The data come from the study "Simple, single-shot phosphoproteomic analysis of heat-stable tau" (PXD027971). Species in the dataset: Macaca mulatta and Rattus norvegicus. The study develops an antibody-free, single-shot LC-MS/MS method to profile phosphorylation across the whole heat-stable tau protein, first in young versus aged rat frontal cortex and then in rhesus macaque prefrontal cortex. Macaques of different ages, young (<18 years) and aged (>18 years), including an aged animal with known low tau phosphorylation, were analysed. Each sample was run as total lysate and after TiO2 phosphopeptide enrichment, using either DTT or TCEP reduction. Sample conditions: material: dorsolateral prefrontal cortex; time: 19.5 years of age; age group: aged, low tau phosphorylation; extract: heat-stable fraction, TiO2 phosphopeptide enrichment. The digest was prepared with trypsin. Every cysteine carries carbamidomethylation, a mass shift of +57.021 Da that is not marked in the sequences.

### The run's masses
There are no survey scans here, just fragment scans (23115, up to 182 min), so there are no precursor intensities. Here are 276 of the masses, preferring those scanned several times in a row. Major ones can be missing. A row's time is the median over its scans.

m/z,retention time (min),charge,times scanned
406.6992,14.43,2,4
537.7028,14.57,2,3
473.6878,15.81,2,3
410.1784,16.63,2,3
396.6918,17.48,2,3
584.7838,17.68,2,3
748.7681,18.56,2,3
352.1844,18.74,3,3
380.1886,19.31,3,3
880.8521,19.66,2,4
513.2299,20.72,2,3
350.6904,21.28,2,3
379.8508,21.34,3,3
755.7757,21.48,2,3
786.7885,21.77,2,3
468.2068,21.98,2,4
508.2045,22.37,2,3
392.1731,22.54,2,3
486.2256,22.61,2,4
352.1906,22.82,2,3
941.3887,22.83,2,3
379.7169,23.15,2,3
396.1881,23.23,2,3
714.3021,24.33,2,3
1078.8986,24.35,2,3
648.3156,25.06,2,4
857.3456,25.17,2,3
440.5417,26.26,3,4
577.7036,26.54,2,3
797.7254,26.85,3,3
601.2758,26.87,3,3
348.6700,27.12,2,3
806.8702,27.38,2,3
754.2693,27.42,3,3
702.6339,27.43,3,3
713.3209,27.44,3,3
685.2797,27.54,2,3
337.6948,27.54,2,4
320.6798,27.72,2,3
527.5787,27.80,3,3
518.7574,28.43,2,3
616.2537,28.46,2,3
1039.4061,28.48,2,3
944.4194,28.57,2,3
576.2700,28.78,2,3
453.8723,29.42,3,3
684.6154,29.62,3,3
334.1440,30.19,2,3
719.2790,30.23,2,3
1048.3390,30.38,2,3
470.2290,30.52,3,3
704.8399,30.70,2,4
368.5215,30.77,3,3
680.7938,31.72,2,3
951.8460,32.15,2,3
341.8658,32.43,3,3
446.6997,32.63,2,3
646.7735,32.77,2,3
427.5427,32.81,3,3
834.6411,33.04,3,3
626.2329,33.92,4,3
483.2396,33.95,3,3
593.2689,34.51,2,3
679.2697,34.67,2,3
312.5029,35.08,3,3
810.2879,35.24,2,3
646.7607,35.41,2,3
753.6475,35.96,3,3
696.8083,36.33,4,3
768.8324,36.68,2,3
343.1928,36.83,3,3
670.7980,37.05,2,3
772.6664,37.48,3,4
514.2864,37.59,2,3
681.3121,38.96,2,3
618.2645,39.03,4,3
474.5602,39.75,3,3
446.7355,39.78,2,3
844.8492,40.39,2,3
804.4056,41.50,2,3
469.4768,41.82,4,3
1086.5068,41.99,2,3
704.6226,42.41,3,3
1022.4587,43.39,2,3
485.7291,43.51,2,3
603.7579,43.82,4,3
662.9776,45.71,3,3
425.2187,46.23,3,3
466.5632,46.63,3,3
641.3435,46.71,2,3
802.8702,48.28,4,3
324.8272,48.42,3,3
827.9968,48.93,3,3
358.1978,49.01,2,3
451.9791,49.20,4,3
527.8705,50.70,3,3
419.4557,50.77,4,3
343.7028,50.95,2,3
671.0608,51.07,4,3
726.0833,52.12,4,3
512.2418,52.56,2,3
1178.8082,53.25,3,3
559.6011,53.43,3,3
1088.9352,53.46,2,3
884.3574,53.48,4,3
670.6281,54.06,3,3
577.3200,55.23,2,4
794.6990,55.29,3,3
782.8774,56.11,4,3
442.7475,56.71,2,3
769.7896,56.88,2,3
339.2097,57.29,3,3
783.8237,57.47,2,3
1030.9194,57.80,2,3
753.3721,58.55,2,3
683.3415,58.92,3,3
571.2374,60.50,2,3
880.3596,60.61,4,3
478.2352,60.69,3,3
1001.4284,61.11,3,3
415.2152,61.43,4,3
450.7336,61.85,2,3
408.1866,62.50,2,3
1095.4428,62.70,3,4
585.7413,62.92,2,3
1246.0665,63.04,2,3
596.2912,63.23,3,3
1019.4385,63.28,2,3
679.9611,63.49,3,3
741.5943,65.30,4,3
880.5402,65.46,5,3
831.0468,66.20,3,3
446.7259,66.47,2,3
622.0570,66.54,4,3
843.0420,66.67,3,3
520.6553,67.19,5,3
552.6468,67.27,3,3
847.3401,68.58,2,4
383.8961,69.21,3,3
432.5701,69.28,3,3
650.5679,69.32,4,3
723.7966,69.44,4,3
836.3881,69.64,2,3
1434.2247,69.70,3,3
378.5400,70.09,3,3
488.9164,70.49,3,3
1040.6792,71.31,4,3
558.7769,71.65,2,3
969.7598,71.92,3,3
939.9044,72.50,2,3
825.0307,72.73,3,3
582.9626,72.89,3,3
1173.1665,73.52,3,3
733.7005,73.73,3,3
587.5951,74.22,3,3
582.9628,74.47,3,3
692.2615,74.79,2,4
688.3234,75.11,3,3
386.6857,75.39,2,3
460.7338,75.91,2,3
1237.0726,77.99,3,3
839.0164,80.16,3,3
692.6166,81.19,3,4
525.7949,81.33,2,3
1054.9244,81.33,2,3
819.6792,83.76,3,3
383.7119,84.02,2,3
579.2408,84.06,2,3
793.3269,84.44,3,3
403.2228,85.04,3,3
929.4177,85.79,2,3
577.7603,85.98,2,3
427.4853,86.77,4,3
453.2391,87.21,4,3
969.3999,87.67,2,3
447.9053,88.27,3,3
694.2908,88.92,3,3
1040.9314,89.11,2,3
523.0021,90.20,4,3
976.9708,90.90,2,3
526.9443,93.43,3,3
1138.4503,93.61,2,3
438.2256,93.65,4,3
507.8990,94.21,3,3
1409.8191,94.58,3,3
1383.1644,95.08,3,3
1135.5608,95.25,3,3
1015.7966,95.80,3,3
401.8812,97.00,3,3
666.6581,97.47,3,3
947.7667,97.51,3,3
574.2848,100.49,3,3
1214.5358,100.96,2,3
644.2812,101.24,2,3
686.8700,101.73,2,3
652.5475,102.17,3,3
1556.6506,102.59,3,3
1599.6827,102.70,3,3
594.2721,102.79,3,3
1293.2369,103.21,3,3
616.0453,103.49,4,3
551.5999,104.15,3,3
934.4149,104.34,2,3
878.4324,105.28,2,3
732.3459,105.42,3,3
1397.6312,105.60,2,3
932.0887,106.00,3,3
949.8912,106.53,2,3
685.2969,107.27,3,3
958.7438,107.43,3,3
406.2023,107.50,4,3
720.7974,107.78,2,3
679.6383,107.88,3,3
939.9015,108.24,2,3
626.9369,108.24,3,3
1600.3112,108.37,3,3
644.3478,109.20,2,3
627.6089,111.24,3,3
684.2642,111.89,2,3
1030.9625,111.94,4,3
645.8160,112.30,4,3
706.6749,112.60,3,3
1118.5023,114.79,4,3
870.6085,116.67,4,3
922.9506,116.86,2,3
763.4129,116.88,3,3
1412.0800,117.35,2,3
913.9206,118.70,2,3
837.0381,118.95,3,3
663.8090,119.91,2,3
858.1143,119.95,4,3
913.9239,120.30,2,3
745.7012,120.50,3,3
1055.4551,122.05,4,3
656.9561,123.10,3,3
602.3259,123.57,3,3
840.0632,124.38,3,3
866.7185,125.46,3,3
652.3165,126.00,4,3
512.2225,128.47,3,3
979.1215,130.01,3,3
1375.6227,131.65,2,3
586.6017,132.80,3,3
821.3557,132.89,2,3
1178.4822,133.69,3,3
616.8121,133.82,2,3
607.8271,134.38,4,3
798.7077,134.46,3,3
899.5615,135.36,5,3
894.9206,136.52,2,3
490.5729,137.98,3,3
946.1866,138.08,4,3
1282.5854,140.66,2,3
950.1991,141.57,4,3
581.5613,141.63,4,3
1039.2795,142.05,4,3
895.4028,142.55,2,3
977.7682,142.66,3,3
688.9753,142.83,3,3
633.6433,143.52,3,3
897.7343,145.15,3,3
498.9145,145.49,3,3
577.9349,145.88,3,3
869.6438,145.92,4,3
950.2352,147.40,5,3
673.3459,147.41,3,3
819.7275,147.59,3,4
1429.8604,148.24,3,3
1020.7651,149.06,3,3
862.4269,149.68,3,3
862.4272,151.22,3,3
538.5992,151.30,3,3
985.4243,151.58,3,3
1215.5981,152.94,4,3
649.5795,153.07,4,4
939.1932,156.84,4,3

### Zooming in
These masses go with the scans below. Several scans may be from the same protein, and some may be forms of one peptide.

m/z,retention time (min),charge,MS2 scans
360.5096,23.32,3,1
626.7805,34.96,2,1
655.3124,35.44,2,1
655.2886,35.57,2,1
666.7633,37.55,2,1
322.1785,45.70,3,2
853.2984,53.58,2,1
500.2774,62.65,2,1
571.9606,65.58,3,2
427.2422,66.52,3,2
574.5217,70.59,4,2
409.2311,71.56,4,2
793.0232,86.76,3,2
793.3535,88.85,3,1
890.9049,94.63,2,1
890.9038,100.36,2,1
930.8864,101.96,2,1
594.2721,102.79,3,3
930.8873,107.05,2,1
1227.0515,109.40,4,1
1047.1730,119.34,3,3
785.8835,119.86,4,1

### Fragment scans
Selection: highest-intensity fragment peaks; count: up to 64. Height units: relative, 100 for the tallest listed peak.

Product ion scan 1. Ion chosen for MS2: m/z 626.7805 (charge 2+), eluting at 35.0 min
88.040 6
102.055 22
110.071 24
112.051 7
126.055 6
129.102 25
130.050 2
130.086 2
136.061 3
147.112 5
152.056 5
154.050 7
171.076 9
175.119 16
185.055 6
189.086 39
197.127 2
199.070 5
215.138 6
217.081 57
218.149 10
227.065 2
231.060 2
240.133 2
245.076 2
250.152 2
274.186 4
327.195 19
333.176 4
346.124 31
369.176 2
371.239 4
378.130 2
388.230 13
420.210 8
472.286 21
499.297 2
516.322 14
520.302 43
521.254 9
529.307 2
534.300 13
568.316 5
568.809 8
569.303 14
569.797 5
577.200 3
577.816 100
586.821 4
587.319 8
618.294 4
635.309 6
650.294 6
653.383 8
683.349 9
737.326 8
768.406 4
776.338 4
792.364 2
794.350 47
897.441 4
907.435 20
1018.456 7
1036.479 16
Possible sequences:
#1 SEELGSETSDAK 0.99
From: Microtubule-associated protein tau (MAPT, P57786)
Fragment annotation: 147.112 y1, 218.149 y2, 333.176 y3, 420.210 y4, 521.254 y5, 650.294 y6, 737.326 y7, 794.350 y8, 907.435 y9, 1036.479 y10, 217.081 b2, 346.124 b3, 129.102 y1-H2O, 130.086 y1-NH3, 776.338 y8-H2O, 1018.456 y10-H2O, 199.070 b2-H2O, 189.086 a2, 88.040 Imm-D, 102.055 Imm-E

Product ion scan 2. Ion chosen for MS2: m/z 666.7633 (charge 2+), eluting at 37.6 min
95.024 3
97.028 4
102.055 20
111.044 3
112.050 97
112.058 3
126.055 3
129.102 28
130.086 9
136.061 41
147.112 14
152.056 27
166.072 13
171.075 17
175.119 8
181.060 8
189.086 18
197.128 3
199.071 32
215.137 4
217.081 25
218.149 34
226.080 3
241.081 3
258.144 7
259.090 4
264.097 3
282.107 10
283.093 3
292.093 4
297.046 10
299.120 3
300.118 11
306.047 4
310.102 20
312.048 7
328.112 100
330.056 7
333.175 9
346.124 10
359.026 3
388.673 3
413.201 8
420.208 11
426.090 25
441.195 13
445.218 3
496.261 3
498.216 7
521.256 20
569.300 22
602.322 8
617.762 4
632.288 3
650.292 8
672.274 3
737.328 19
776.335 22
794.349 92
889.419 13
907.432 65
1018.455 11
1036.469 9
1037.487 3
Compared with scan 1, this peptide measures about 79.97 Da heavier. Shared peaks include scan 1's y3, y4, y5, y6, y7, y8, y9 and y10. Shifted by that mass: scan 1's b2 to 297.046, b3 to 426.090.
Possible sequences:
#1 S[Phospho]EELGSETSDAK 0.99
From: Microtubule-associated protein tau (MAPT, P57786)
Fragment annotation: 147.112 y1, 218.149 y2, 333.175 y3, 420.208 y4, 521.256 y5, 650.292 y6, 737.328 y7, 794.349 y8, 907.432 y9, 1036.469 y10, 297.046 b2, 426.090 b3, 129.102 y1-H2O, 130.086 y1-NH3, 632.288 y6-H2O, 776.335 y8-H2O, 388.673 y8-H2O^2, 889.419 y9-H2O, 445.218 y9-H2O^2, 1018.455 y10-H2O, 199.071 b2-H3PO4, 328.112 b3-H3PO4, 441.195 b4-H3PO4, 498.216 b5-H3PO4, 171.075 internal-TS-H2O, 189.086 internal-TS, 217.081 internal-SE, 241.081 internal-EE-H2O, 258.144 internal-LGS, 259.090 internal-EE, 102.055 Imm-E

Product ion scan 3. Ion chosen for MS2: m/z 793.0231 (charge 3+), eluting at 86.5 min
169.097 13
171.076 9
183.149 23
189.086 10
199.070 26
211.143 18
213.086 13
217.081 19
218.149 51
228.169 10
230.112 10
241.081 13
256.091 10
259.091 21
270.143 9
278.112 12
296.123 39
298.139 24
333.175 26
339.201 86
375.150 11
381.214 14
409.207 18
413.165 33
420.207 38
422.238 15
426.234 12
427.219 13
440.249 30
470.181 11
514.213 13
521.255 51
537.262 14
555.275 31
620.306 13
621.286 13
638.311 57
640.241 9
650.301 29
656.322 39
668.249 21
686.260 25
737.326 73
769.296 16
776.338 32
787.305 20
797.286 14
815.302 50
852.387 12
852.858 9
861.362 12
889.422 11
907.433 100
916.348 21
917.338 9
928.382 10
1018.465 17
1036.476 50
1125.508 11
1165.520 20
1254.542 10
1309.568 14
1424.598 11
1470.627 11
Against scan 1, the neutral mass is about 1124.50 Da heavier. Shared peaks include that scan's y2, y3, y4, y5, y6, y7, y9 and y10. Moved by the same mass: that scan's b3 to 1470.627 (b14 here).
Possible sequences:
#1 ESPLQTPAEDGSEELGSETSDAK 0.99
From: Microtubule-associated protein tau (MAPT, P57786)
Fragment annotation: 218.149 y2, 333.175 y3, 420.207 y4, 521.255 y5, 650.301 y6, 737.326 y7, 907.433 y9, 1036.476 y10, 1165.520 y11, 1309.568 y13, 1424.598 y14, 861.362 y17^2, 217.081 b2, 427.219 b4, 555.275 b5, 656.322 b6, 1125.508 b11, 1470.627 b14, 776.338 y8-H2O, 889.422 y9-H2O, 1018.465 y10-H2O, 852.858 y17-NH3^2, 199.070 b2-H2O, 296.123 b3-H2O, 409.207 b4-H2O, 537.262 b5-H2O, 638.311 b6-H2O, 189.086 a2, 169.097 internal-PA, 183.149 internal-PL-CO, 211.143 internal-PL, 230.112 internal-QT, 241.081 internal-EE-H2O, 259.091 internal-EE, 270.143 internal-TPA, 298.139 internal-PAE, 339.201 internal-PLQ, 375.150 internal-GSET, 413.165 internal-PAED, 426.234 internal-SPLQ, 440.249 internal-PLQT

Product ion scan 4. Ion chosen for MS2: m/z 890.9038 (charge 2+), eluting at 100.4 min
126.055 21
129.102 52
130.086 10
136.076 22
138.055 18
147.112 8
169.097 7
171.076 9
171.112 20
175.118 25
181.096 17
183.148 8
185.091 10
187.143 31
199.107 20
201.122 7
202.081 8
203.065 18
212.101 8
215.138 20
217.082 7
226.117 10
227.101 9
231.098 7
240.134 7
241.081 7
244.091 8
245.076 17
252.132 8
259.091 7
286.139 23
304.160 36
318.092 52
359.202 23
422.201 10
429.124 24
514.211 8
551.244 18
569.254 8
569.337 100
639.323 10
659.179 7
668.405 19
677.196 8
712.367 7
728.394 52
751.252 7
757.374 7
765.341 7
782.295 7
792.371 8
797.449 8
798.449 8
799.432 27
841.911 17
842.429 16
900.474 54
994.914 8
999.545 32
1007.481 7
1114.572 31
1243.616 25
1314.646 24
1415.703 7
Possible sequences:
#1 S[Phospho]TPTAEDVTAPLVDER 0.55
#2 ST[Phospho]PTAEDVTAPLVDER 0.40
The doubt is over which residue is modified.
From: Microtubule-associated protein tau (MAPT, P57786)
Fragment annotation for the leading candidate: 175.118 y1, 304.160 y2, 728.394 y6, 799.432 y7, 900.474 y8, 999.545 y9, 1114.572 y10, 1243.616 y11, 1314.646 y12, 1415.703 y13, 171.076 b2-H3PO4, 569.254 b6-H3PO4, 841.911 p-H3PO4^2, 514.211 internal-PTAED

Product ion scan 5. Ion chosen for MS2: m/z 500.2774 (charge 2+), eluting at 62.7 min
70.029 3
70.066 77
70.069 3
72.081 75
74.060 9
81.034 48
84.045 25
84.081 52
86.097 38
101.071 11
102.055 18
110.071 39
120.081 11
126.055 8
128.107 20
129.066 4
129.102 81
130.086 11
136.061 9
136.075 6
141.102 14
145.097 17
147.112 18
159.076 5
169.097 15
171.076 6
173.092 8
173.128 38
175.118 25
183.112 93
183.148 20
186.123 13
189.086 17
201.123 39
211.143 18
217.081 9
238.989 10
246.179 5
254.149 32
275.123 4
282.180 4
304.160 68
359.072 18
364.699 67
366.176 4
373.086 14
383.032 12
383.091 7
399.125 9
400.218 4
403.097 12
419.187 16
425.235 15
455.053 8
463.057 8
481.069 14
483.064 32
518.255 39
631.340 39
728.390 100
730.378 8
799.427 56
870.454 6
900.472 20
Possible sequences:
#1 VTAPLVDER 0.99
From: Microtubule-associated protein tau (MAPT, P57786)
Fragment annotation: 175.118 y1, 304.160 y2, 419.187 y3, 518.255 y4, 631.340 y5, 728.390 y6, 364.699 y6^2, 799.427 y7, 400.218 y7^2, 900.472 y8, 201.123 b2, 183.112 b2-H2O, 254.149 b3-H2O, 173.128 a2, 141.102 internal-AP-CO, 145.097 internal-TA-CO, 169.097 internal-AP, 173.092 internal-TA, 183.148 internal-PL-CO, 211.143 internal-PL, 282.180 internal-APL, 425.235 internal-PLVD, 70.066 Imm-P, 72.081 Imm-V, 74.060 Imm-T, 84.045 Imm-E-H2O, 86.097 Imm-L/I, 102.055 Imm-E

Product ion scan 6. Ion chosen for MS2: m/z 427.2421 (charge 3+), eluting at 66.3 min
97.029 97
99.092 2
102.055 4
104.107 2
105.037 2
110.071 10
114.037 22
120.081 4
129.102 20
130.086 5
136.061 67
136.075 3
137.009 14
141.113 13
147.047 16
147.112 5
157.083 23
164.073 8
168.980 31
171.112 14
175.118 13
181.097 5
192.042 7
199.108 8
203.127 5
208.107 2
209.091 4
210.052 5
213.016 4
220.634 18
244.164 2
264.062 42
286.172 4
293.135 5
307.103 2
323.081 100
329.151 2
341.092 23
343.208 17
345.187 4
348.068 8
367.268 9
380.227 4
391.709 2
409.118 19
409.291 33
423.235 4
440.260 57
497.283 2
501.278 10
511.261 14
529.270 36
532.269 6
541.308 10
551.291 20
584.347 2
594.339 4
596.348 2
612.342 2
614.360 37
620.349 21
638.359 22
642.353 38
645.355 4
Possible sequences:
#1 SRTPSLPTPPAR 0.99
From: Microtubule-associated protein tau (MAPT, P57786)
Fragment annotation: 175.118 y1, 343.208 y3, 440.260 y4, 220.634 y4^2, 541.308 y5, 638.359 y6, 345.187 b3, 529.270 b5, 642.353 b6, 423.235 y4-NH3, 620.349 y6-H2O, 511.261 b5-H2O, 501.278 a5, 614.360 a6

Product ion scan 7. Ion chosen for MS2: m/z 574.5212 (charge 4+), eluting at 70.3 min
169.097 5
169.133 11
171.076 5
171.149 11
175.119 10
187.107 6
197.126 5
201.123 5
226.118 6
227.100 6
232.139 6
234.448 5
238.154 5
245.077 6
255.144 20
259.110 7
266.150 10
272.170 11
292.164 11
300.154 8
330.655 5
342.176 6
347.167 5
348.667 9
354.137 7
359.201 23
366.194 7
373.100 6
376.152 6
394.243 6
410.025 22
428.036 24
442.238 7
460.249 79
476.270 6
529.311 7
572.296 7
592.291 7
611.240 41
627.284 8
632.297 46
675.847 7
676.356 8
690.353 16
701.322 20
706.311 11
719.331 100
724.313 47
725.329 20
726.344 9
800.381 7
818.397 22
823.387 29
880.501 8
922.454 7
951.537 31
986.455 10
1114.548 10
Possible sequences:
#1 TDHGAEIVYKS[Phospho]PVVSGDTSPR 0.99
From: Microtubule-associated protein tau (MAPT, P57786)
Fragment annotation: 175.119 y1, 272.170 y2, 359.201 y3, 460.249 y4, 632.297 y6, 719.331 y7, 818.397 y8, 354.137 b3, 611.240 b6, 823.387 b8, 986.455 b9, 1114.548 b10, 255.144 y2-NH3, 342.176 y3-NH3, 442.238 y4-H2O, 701.322 y7-H2O, 800.381 y8-H2O, 706.311 b7-H2O, 592.291 b11-H3PO4^2, 690.353 b13-H3PO4^2, 169.097 internal-VS-H2O, 169.133 internal-PV-CO, 187.107 internal-VS, 197.126 internal-PV, 292.164 internal-YK

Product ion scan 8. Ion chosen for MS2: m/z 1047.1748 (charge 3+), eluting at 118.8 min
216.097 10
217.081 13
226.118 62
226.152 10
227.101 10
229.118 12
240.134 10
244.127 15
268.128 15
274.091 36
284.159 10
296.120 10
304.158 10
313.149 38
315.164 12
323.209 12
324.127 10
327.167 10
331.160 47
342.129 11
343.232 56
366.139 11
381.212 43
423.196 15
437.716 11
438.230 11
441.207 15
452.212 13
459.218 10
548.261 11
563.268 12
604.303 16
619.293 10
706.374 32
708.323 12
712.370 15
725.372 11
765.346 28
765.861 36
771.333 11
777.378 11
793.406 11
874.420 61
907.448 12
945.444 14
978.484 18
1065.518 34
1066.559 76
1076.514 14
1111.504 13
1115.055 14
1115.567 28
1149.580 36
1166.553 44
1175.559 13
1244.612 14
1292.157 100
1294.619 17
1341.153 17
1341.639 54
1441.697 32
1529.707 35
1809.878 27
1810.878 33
Possible sequences:
#1 GSVSQPSTPS[Phospho]PPKPTGIFQTSANSSFEPVK 0.95
From: Protein transport protein sec16 (SEC16A, F7DM84)
Fragment annotation: 343.232 y3, 706.374 y6, 793.406 y7, 907.448 y8, 978.484 y9, 1065.518 y10, 1166.553 y11, 1294.619 y12, 1441.697 y13, 1809.878 y17, 1066.559 y20^2, 1341.153 y25^2, 244.127 b3, 331.160 b4, 459.218 b5, 1149.580 y22-H3PO4^2, 1292.157 y25-H3PO4^2, 226.118 b3-H2O, 313.149 b4-H2O, 441.207 b5-H2O, 216.097 internal-SQ, 226.152 internal-PK, 227.101 internal-EP, 315.164 internal-VSQ, 323.209 internal-PPK, 1810.878 y17 13C

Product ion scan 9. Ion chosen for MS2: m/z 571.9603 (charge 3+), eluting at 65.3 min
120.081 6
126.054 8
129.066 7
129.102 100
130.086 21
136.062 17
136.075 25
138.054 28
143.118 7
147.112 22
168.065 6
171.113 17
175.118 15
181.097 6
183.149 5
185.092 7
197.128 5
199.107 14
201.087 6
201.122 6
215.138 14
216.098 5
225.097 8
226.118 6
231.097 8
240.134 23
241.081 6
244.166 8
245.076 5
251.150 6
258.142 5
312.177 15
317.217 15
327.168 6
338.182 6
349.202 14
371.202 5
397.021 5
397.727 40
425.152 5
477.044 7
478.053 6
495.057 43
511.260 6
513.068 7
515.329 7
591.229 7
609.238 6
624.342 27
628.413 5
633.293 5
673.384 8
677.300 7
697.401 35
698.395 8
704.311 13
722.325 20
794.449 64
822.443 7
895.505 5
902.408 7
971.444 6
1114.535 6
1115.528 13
Possible sequences:
#1 S[Phospho]RTPSLPTPPAREPK 0.55
#2 SRT[Phospho]PSLPTPPAREPK 0.45
The doubt is over which residue is modified.
From: Microtubule-associated protein tau (MAPT, P57786)
Fragment annotation for the leading candidate: 147.112 y1, 244.166 y2, 697.401 y6, 349.202 y6^2, 794.449 y7, 397.727 y7^2, 895.505 y8, 425.152 b3, 609.238 b5, 722.325 b6, 1114.535 b10, 129.102 y1-H2O, 130.086 y1-NH3, 511.260 b5-H3PO4, 591.229 b5-H2O, 624.342 b6-H3PO4, 704.311 b6-H2O, 822.443 b8-H3PO4, 902.408 b8-H2O

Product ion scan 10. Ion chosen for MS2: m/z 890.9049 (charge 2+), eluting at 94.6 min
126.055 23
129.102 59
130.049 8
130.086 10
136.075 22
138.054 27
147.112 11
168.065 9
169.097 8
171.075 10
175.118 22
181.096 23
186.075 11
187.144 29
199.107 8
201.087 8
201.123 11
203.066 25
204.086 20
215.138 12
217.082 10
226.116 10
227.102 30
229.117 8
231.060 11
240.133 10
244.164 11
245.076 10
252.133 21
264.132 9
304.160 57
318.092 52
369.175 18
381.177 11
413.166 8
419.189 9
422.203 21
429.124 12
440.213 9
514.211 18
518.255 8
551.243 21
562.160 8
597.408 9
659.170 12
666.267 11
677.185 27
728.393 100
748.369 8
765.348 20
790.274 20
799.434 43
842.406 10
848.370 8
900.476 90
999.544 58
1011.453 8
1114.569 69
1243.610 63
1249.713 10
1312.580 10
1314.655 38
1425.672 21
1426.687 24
Compared with scan 5, this peptide measures about 781.25 Da heavier. Shared peaks include that scan's y1, y2, y3, y4, y6, y7 and y8.
Possible sequences:
#1 ST[Phospho]PTAEDVTAPLVDER 0.65
#2 S[Phospho]TPTAEDVTAPLVDER 0.30
The doubt is over which residue is modified.
From: Microtubule-associated protein tau (MAPT, P57786)
Fragment annotation for the leading candidate: 175.118 y1, 304.160 y2, 419.189 y3, 518.255 y4, 728.393 y6, 799.434 y7, 900.476 y8, 999.544 y9, 1114.569 y10, 1243.610 y11, 1314.655 y12, 748.369 y14-NH3^2, 171.075 b2-H3PO4, 369.175 b4-H3PO4, 440.213 b5-H3PO4, 169.097 internal-AP, 181.096 internal-PT-H2O, 199.107 internal-PT, 201.087 internal-AE, 201.123 internal-VT, 217.082 internal-ED-CO, 245.076 internal-ED, 514.211 internal-PTAED

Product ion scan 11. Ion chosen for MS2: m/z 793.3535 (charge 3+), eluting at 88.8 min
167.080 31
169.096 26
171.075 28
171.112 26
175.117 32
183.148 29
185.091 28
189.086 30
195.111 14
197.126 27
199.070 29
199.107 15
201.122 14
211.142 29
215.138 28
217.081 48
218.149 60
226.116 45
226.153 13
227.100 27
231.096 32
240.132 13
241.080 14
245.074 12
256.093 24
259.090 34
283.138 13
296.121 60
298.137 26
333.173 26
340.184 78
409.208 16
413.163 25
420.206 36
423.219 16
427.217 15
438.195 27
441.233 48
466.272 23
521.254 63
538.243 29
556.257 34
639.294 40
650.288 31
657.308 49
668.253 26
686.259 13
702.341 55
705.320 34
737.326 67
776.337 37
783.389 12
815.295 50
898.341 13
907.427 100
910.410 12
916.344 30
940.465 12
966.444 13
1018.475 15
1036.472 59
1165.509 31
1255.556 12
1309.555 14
Against scan 3, the neutral mass is about 0.99 Da heavier. The peaks in common include scan 3's y4, y5, y6, y7, y9, y10, y11 and y13. Shifted by that mass: that scan's b5 to 556.257, b6 to 657.308.
Possible sequences:
#1 ESPLQ[Deamidated]TPAEDGSEELGSETSDAK 0.95
From: Microtubule-associated protein tau (MAPT, P57786)
Fragment annotation: 218.149 y2, 333.173 y3, 420.206 y4, 521.254 y5, 650.288 y6, 737.326 y7, 907.427 y9, 1036.472 y10, 1165.509 y11, 1309.555 y13, 217.081 b2, 427.217 b4, 556.257 b5, 657.308 b6, 201.122 y2-NH3, 776.337 y8-H2O, 1018.475 y10-H2O, 199.070 b2-H2O, 296.121 b3-H2O, 409.208 b4-H2O, 538.243 b5-H2O, 639.294 b6-H2O, 189.086 a2, 167.080 internal-SP-H2O, 169.096 internal-PA, 171.112 internal-LG, 183.148 internal-PL-CO, 185.091 internal-SP, 199.107 internal-TP, 211.142 internal-PL, 231.096 internal-Q[Deamidated]T, 241.080 internal-EE-H2O, 245.074 internal-ED, 259.090 internal-EE, 298.137 internal-PAE, 340.184 internal-PLQ[Deamidated], 413.163 internal-PAED, 441.233 internal-PLQ[Deamidated]T

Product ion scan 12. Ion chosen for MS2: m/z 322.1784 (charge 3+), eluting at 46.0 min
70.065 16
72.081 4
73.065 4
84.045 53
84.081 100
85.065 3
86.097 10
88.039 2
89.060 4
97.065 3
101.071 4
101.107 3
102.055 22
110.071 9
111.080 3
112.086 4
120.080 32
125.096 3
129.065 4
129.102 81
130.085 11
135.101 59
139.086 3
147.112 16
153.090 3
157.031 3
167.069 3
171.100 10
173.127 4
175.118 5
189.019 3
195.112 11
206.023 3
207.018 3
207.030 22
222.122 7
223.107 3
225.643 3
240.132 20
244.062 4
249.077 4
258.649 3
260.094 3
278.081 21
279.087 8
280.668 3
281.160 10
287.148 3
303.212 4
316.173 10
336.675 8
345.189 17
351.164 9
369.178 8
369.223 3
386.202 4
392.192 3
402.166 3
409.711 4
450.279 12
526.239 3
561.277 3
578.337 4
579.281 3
Possible sequences: unassigned

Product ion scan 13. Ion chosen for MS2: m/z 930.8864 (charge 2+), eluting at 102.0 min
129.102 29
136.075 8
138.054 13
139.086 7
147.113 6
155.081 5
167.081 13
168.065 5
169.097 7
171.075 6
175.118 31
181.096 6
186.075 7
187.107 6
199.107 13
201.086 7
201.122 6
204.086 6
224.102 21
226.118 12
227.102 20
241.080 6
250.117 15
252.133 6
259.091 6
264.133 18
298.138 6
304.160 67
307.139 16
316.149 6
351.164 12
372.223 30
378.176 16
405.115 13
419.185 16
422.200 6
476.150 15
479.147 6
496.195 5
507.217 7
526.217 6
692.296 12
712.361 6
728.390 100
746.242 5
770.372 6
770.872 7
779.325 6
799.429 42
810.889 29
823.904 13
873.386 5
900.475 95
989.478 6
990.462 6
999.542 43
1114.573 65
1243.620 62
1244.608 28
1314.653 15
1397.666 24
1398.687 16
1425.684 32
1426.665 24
Against scan 5, this peptide measures about 861.22 Da heavier. Recurring here: that scan's y1, y2, y3, y6, y7 and y8.
Possible sequences:
#1 ST[Phospho]PT[Phospho]AEDVTAPLVDER 0.50
#2 S[Phospho]TPT[Phospho]AEDVTAPLVDER 0.30
#3 S[Phospho]T[Phospho]PTAEDVTAPLVDER 0.15
The doubt is over which residue is modified.
From: Microtubule-associated protein tau (MAPT, P57786)
Fragment annotation for the leading candidate: 175.118 y1, 304.160 y2, 419.185 y3, 728.390 y6, 799.429 y7, 900.475 y8, 999.542 y9, 1114.573 y10, 1243.620 y11, 1314.653 y12, 171.075 b2-H3PO4, 169.097 internal-AP, 201.086 internal-AE, 201.122 internal-VT, 298.138 internal-DVT-H2O, 316.149 internal-DVT

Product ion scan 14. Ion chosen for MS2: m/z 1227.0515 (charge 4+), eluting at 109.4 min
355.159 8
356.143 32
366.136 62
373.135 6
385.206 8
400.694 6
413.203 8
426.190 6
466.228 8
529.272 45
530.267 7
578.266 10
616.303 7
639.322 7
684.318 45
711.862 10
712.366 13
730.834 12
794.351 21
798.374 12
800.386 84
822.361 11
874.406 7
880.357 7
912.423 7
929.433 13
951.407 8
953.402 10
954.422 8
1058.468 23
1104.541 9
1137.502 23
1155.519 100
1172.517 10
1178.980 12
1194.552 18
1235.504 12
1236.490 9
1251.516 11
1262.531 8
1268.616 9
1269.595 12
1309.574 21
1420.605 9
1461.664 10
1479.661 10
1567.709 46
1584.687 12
Possible sequences: no reliable match

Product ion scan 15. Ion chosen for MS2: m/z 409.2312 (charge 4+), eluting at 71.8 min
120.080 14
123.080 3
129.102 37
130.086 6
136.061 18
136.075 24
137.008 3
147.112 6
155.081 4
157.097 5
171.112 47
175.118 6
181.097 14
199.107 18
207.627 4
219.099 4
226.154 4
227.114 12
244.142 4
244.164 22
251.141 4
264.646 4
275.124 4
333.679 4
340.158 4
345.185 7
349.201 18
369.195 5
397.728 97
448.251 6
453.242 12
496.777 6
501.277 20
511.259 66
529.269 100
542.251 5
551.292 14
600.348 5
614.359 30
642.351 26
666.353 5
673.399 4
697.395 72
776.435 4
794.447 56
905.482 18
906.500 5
Relative to scan 6, the neutral mass is about 354.19 Da heavier. Shared peaks include that scan's b3, b5 and b6. Moved by the same mass, divided by the ion's charge: that scan's y3 to 697.395 (y6 here), y4 to 794.447 (y7 here), y4^2 to 397.728 (y7^2 here).
Possible sequences:
#1 SRTPSLPTPPAREPK 0.99
From: Microtubule-associated protein tau (MAPT, P57786)
Fragment annotation: 147.112 y1, 244.164 y2, 600.348 y5, 697.395 y6, 349.201 y6^2, 794.447 y7, 397.728 y7^2, 448.251 y8^2, 496.777 y9^2, 244.142 b2, 345.185 b3, 529.269 b5, 642.351 b6, 129.102 y1-H2O, 130.086 y1-NH3, 226.154 y2-H2O, 776.435 y7-H2O, 227.114 b2-NH3, 511.259 b5-H2O, 501.277 a5, 614.359 a6, 171.112 internal-TP-CO, 181.097 internal-TP-H2O, 199.107 internal-TP, 551.292 internal-PPARE

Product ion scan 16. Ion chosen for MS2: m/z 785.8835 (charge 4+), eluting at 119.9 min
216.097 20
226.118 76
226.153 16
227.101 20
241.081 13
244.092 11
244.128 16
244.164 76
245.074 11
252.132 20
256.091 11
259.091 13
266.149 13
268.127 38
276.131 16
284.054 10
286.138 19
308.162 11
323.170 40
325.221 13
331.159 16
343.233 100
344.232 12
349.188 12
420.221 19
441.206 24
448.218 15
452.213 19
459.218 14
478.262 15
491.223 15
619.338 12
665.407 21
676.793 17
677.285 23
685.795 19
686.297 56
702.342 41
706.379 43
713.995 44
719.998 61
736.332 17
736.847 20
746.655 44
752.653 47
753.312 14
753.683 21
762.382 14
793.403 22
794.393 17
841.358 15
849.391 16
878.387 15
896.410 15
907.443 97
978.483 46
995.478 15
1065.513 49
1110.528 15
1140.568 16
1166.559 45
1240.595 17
Possible sequences:
#1 GSVSQPSTPS[Phospho]PPKPTGIFQTSANSSFEPVK as its M+1 isotope 0.60
#2 GSVSQPST[Phospho]PSPPKPTGIFQTSANSSFEPVK as its M+1 isotope 0.20
#3 GSVSQPS[Phospho]TPSPPKPTGIFQTSANSSFEPVK as its M+1 isotope 0.05
The doubt is over which residue is modified.
From: Protein transport protein sec16 (SEC16A, F7DM84)
Fragment annotation for the leading candidate: 343.233 y3, 619.338 y5, 706.379 y6, 793.403 y7, 907.443 y8, 978.483 y9, 1065.513 y10, 1166.559 y11, 244.128 b3, 331.159 b4, 459.218 b5, 325.221 y3-H2O, 1240.595 y23-NH3^2, 226.118 b3-H2O, 441.206 b5-H2O, 268.127 internal-PST-H2O, 286.138 internal-PST

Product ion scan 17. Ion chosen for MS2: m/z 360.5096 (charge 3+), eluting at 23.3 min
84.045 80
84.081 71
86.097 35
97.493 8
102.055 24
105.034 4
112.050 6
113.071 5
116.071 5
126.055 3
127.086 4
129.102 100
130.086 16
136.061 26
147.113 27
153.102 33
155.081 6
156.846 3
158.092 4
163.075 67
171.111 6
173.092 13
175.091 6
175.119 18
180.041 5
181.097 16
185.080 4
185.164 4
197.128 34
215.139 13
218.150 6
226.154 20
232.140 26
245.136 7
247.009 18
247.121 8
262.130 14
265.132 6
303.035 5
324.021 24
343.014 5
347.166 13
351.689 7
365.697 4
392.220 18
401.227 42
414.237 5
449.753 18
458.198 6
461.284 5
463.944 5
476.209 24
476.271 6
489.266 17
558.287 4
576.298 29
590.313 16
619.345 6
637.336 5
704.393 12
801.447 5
Possible sequences:
#1 T[Phospho]PPKSPSSAK 0.95
From: Microtubule-associated protein tau (MAPT, P57786)
Fragment annotation: 147.113 y1, 218.150 y2, 489.266 y5, 245.136 y5^2, 576.298 y6, 704.393 y7, 801.447 y8, 401.227 y8^2, 449.753 y9^2, 129.102 y1-H2O, 130.086 y1-NH3, 558.287 y6-H2O, 181.097 b2-H3PO4, 458.198 b9-H2O^2, 84.081 Imm-K-NH3

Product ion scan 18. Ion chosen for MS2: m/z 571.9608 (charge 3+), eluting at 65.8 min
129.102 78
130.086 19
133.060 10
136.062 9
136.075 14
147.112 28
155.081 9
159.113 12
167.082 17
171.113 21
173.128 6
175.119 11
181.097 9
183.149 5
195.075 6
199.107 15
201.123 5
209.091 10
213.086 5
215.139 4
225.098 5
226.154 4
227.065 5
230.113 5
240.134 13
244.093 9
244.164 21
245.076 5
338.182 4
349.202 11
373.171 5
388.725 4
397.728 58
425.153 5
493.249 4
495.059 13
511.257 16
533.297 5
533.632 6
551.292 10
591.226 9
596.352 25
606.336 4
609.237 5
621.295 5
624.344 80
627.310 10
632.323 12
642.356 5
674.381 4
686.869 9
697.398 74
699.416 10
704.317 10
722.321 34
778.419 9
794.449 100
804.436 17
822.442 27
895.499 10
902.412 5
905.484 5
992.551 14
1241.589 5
Relative to scan 15, the neutral mass is about 79.96 Da heavier. Shared peaks include scan 15's y1, y2, y6, y6^2, y7 and y7^2. Shifted by that mass: scan 15's b3 to 425.153, b5 to 609.237, b6 to 722.321.
Possible sequences:
#1 S[Phospho]RTPSLPTPPAREPK 0.80
#2 SRT[Phospho]PSLPTPPAREPK 0.15
The doubt is over which residue is modified.
From: Microtubule-associated protein tau (MAPT, P57786)
Fragment annotation for the leading candidate: 147.112 y1, 244.164 y2, 697.398 y6, 349.202 y6^2, 794.449 y7, 397.728 y7^2, 895.499 y8, 992.551 y9, 425.153 b3, 609.237 b5, 722.321 b6, 129.102 y1-H2O, 130.086 y1-NH3, 226.154 y2-H2O, 388.725 y7-H2O^2, 511.257 b5-H3PO4, 591.226 b5-H2O, 624.344 b6-H3PO4, 704.317 b6-H2O, 822.442 b8-H3PO4, 902.412 b8-H2O, 686.869 b13-H3PO4^2, 171.113 internal-TP-CO, 173.128 internal-SL-CO, 181.097 internal-TP-H2O, 199.107 internal-TP, 201.123 internal-SL, 551.292 internal-PPARE

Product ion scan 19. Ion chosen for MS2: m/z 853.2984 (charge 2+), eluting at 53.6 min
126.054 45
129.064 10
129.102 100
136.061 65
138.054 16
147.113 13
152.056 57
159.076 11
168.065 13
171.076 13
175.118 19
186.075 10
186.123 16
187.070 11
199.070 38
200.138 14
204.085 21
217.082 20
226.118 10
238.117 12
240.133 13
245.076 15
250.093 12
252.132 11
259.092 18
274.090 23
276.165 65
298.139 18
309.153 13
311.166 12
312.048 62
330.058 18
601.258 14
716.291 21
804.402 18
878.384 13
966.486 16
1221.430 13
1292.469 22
Possible sequences: no confident match

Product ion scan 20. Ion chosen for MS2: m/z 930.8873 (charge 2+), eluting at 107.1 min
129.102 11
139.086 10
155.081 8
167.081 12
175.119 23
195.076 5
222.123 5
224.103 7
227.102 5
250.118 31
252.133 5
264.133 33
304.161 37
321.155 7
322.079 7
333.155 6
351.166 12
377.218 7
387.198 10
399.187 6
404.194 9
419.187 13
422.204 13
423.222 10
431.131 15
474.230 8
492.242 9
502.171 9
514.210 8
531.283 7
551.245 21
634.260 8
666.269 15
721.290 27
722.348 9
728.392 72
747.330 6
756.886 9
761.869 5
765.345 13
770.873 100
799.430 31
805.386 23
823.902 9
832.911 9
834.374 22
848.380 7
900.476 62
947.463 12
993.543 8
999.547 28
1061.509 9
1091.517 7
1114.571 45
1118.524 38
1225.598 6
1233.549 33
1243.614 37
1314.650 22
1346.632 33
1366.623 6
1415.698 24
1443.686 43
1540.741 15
Compared with scan 5, this peptide measures about 861.22 Da heavier. Shared peaks include scan 5's y1, y2, y3, y6, y7 and y8.
Possible sequences:
#1 S[Phospho]T[Phospho]PTAEDVTAPLVDER 0.98
From: Microtubule-associated protein tau (MAPT, P57786)
Fragment annotation: 175.119 y1, 304.161 y2, 419.187 y3, 728.392 y6, 799.430 y7, 900.476 y8, 999.547 y9, 1114.571 y10, 1243.614 y11, 1314.650 y12, 1415.698 y13, 756.886 y14^2, 1225.598 y11-H2O, 399.187 internal-PTAE, 514.210 internal-PTAED

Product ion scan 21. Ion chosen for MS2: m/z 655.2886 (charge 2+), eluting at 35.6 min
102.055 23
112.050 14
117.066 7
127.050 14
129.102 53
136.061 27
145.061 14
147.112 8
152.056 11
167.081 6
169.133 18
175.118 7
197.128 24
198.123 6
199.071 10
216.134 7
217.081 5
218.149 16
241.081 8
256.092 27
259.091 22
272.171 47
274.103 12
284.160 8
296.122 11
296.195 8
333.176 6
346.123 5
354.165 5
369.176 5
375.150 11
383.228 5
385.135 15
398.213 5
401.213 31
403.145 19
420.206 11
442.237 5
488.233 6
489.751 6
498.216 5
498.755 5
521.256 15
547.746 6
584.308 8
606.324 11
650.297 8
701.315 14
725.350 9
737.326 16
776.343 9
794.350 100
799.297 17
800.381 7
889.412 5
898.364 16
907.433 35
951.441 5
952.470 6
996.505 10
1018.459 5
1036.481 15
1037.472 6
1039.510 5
Compared with scan 1, this peptide measures about 57.02 Da heavier. Recurring here: that scan's y3, y4, y5, y6, y7, y8, y9 and y10. Shifted by that mass: scan 1's b2 to 274.103 (b3 here), b3 to 403.145 (b4 here).
Possible sequences:
#1 GSEELGSETSDAK 0.99
From: Microtubule-associated protein tau (MAPT, P57786)
Fragment annotation: 147.112 y1, 218.149 y2, 333.176 y3, 420.206 y4, 521.256 y5, 650.297 y6, 737.326 y7, 794.350 y8, 907.433 y9, 1036.481 y10, 145.061 b2, 274.103 b3, 403.145 b4, 129.102 y1-H2O, 776.343 y8-H2O, 1018.459 y10-H2O, 127.050 b2-H2O, 256.092 b3-H2O, 385.135 b4-H2O, 498.216 b5-H2O, 117.066 a2, 375.150 a4, 199.071 internal-SE-H2O, 217.081 internal-SE, 241.081 internal-EE-H2O, 259.091 internal-EE, 346.123 internal-SEE, 102.055 Imm-E

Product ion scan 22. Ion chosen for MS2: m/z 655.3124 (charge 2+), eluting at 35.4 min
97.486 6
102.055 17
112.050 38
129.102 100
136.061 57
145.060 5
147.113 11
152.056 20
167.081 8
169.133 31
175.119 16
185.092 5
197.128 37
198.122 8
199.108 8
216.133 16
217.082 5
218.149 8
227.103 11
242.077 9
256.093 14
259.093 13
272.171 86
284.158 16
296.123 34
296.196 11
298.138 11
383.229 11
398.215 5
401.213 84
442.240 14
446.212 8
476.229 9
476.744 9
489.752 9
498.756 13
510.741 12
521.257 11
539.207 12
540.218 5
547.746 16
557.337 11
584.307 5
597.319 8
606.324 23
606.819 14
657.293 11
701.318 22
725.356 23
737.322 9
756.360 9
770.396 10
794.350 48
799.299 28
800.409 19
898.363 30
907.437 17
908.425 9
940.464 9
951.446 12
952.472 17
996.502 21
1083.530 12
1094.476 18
Possible sequences:
#1 KSPVVSGDTS[Phospho]PR 0.95
From: Microtubule-associated protein tau (MAPT, P57786)
Fragment annotation: 175.119 y1, 272.171 y2, 540.218 y4, 799.299 y7, 898.363 y8, 1094.476 y10, 547.746 y10^2, 216.133 b2, 770.396 b8, 442.240 y4-H3PO4, 701.318 y7-H3PO4, 996.502 y10-H3PO4, 498.756 y10-H3PO4^2, 1083.530 y11-H3PO4, 198.122 b2-H2O, 199.108 b2-NH3, 940.464 b10-H3PO4, 606.324 p-H3PO4^2, 284.158 internal-SPV, 296.196 internal-PVV, 383.229 internal-SPVV

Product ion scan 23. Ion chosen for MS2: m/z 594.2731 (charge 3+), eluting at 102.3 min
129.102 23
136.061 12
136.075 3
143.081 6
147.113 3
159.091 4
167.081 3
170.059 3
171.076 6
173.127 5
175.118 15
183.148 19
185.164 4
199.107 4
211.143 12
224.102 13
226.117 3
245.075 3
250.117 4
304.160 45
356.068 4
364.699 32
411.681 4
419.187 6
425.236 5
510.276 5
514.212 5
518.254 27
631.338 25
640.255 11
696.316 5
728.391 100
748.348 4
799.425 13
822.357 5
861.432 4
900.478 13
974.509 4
Compared with scan 20, the neutral mass is about 79.96 Da lighter. Shared peaks include that scan's y1, y2, y3, y6, y7 and y8.
Possible sequences:
#1 ST[Phospho]PTAEDVTAPLVDER 0.65
#2 S[Phospho]TPTAEDVTAPLVDER 0.25
#3 STPT[Phospho]AEDVTAPLVDER 0.05
The doubt is over which residue is modified.
From: Microtubule-associated protein tau (MAPT, P57786)
Fragment annotation for the leading candidate: 175.118 y1, 304.160 y2, 419.187 y3, 518.254 y4, 631.338 y5, 728.391 y6, 364.699 y6^2, 799.425 y7, 900.478 y8, 171.076 b2-H3PO4, 183.148 internal-PL-CO, 199.107 internal-PT, 211.143 internal-PL, 245.075 internal-ED, 425.236 internal-PLVD, 514.212 internal-PTAED

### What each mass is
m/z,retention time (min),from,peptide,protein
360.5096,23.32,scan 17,T[Phospho]PPKSPSSAK,MAPT
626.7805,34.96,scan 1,SEELGSETSDAK,MAPT
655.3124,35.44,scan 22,KSPVVSGDTS[Phospho]PR,MAPT
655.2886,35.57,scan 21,GSEELGSETSDAK,MAPT
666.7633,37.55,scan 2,S[Phospho]EELGSETSDAK,MAPT
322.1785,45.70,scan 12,no label,-
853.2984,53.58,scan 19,no label,-
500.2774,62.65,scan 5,VTAPLVDER,MAPT
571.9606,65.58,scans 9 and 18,S[Phospho]RTPSLPTPPAREPK (site uncertain),MAPT
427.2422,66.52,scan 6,SRTPSLPTPPAR,MAPT
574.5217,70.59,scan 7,TDHGAEIVYKS[Phospho]PVVSGDTSPR,MAPT
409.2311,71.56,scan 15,SRTPSLPTPPAREPK,MAPT
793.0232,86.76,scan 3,ESPLQTPAEDGSEELGSETSDAK,MAPT
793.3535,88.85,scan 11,ESPLQ[Deamidated]TPAEDGSEELGSETSDAK,MAPT
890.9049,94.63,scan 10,ST[Phospho]PTAEDVTAPLVDER (site uncertain),MAPT
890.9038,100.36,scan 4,S[Phospho]TPTAEDVTAPLVDER (site uncertain),MAPT
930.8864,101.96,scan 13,ST[Phospho]PT[Phospho]AEDVTAPLVDER (site uncertain),MAPT
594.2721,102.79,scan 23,ST[Phospho]PTAEDVTAPLVDER (site uncertain),MAPT
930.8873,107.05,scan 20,S[Phospho]T[Phospho]PTAEDVTAPLVDER,MAPT
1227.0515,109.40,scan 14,no label,-
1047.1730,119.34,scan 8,GSVSQPSTPS[Phospho]PPKPTGIFQTSANSSFEPVK,SEC16A
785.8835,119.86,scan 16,GSVSQPSTPS[Phospho]PPKPTGIFQTSANSSFEPVK as its M+1 isotope (site uncertain),SEC16A

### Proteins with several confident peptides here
- Scans 1, 2, 3, 4, 5, 6, 7, 9, 10, 11, 13, 15, 17, 18, 20, 21, 22 and 23: 10 peptides of Microtubule-associated protein tau (MAPT, P57786). These scans cover residues 45-83, 228-242, 249-258 and 404-424 of its 459 residues.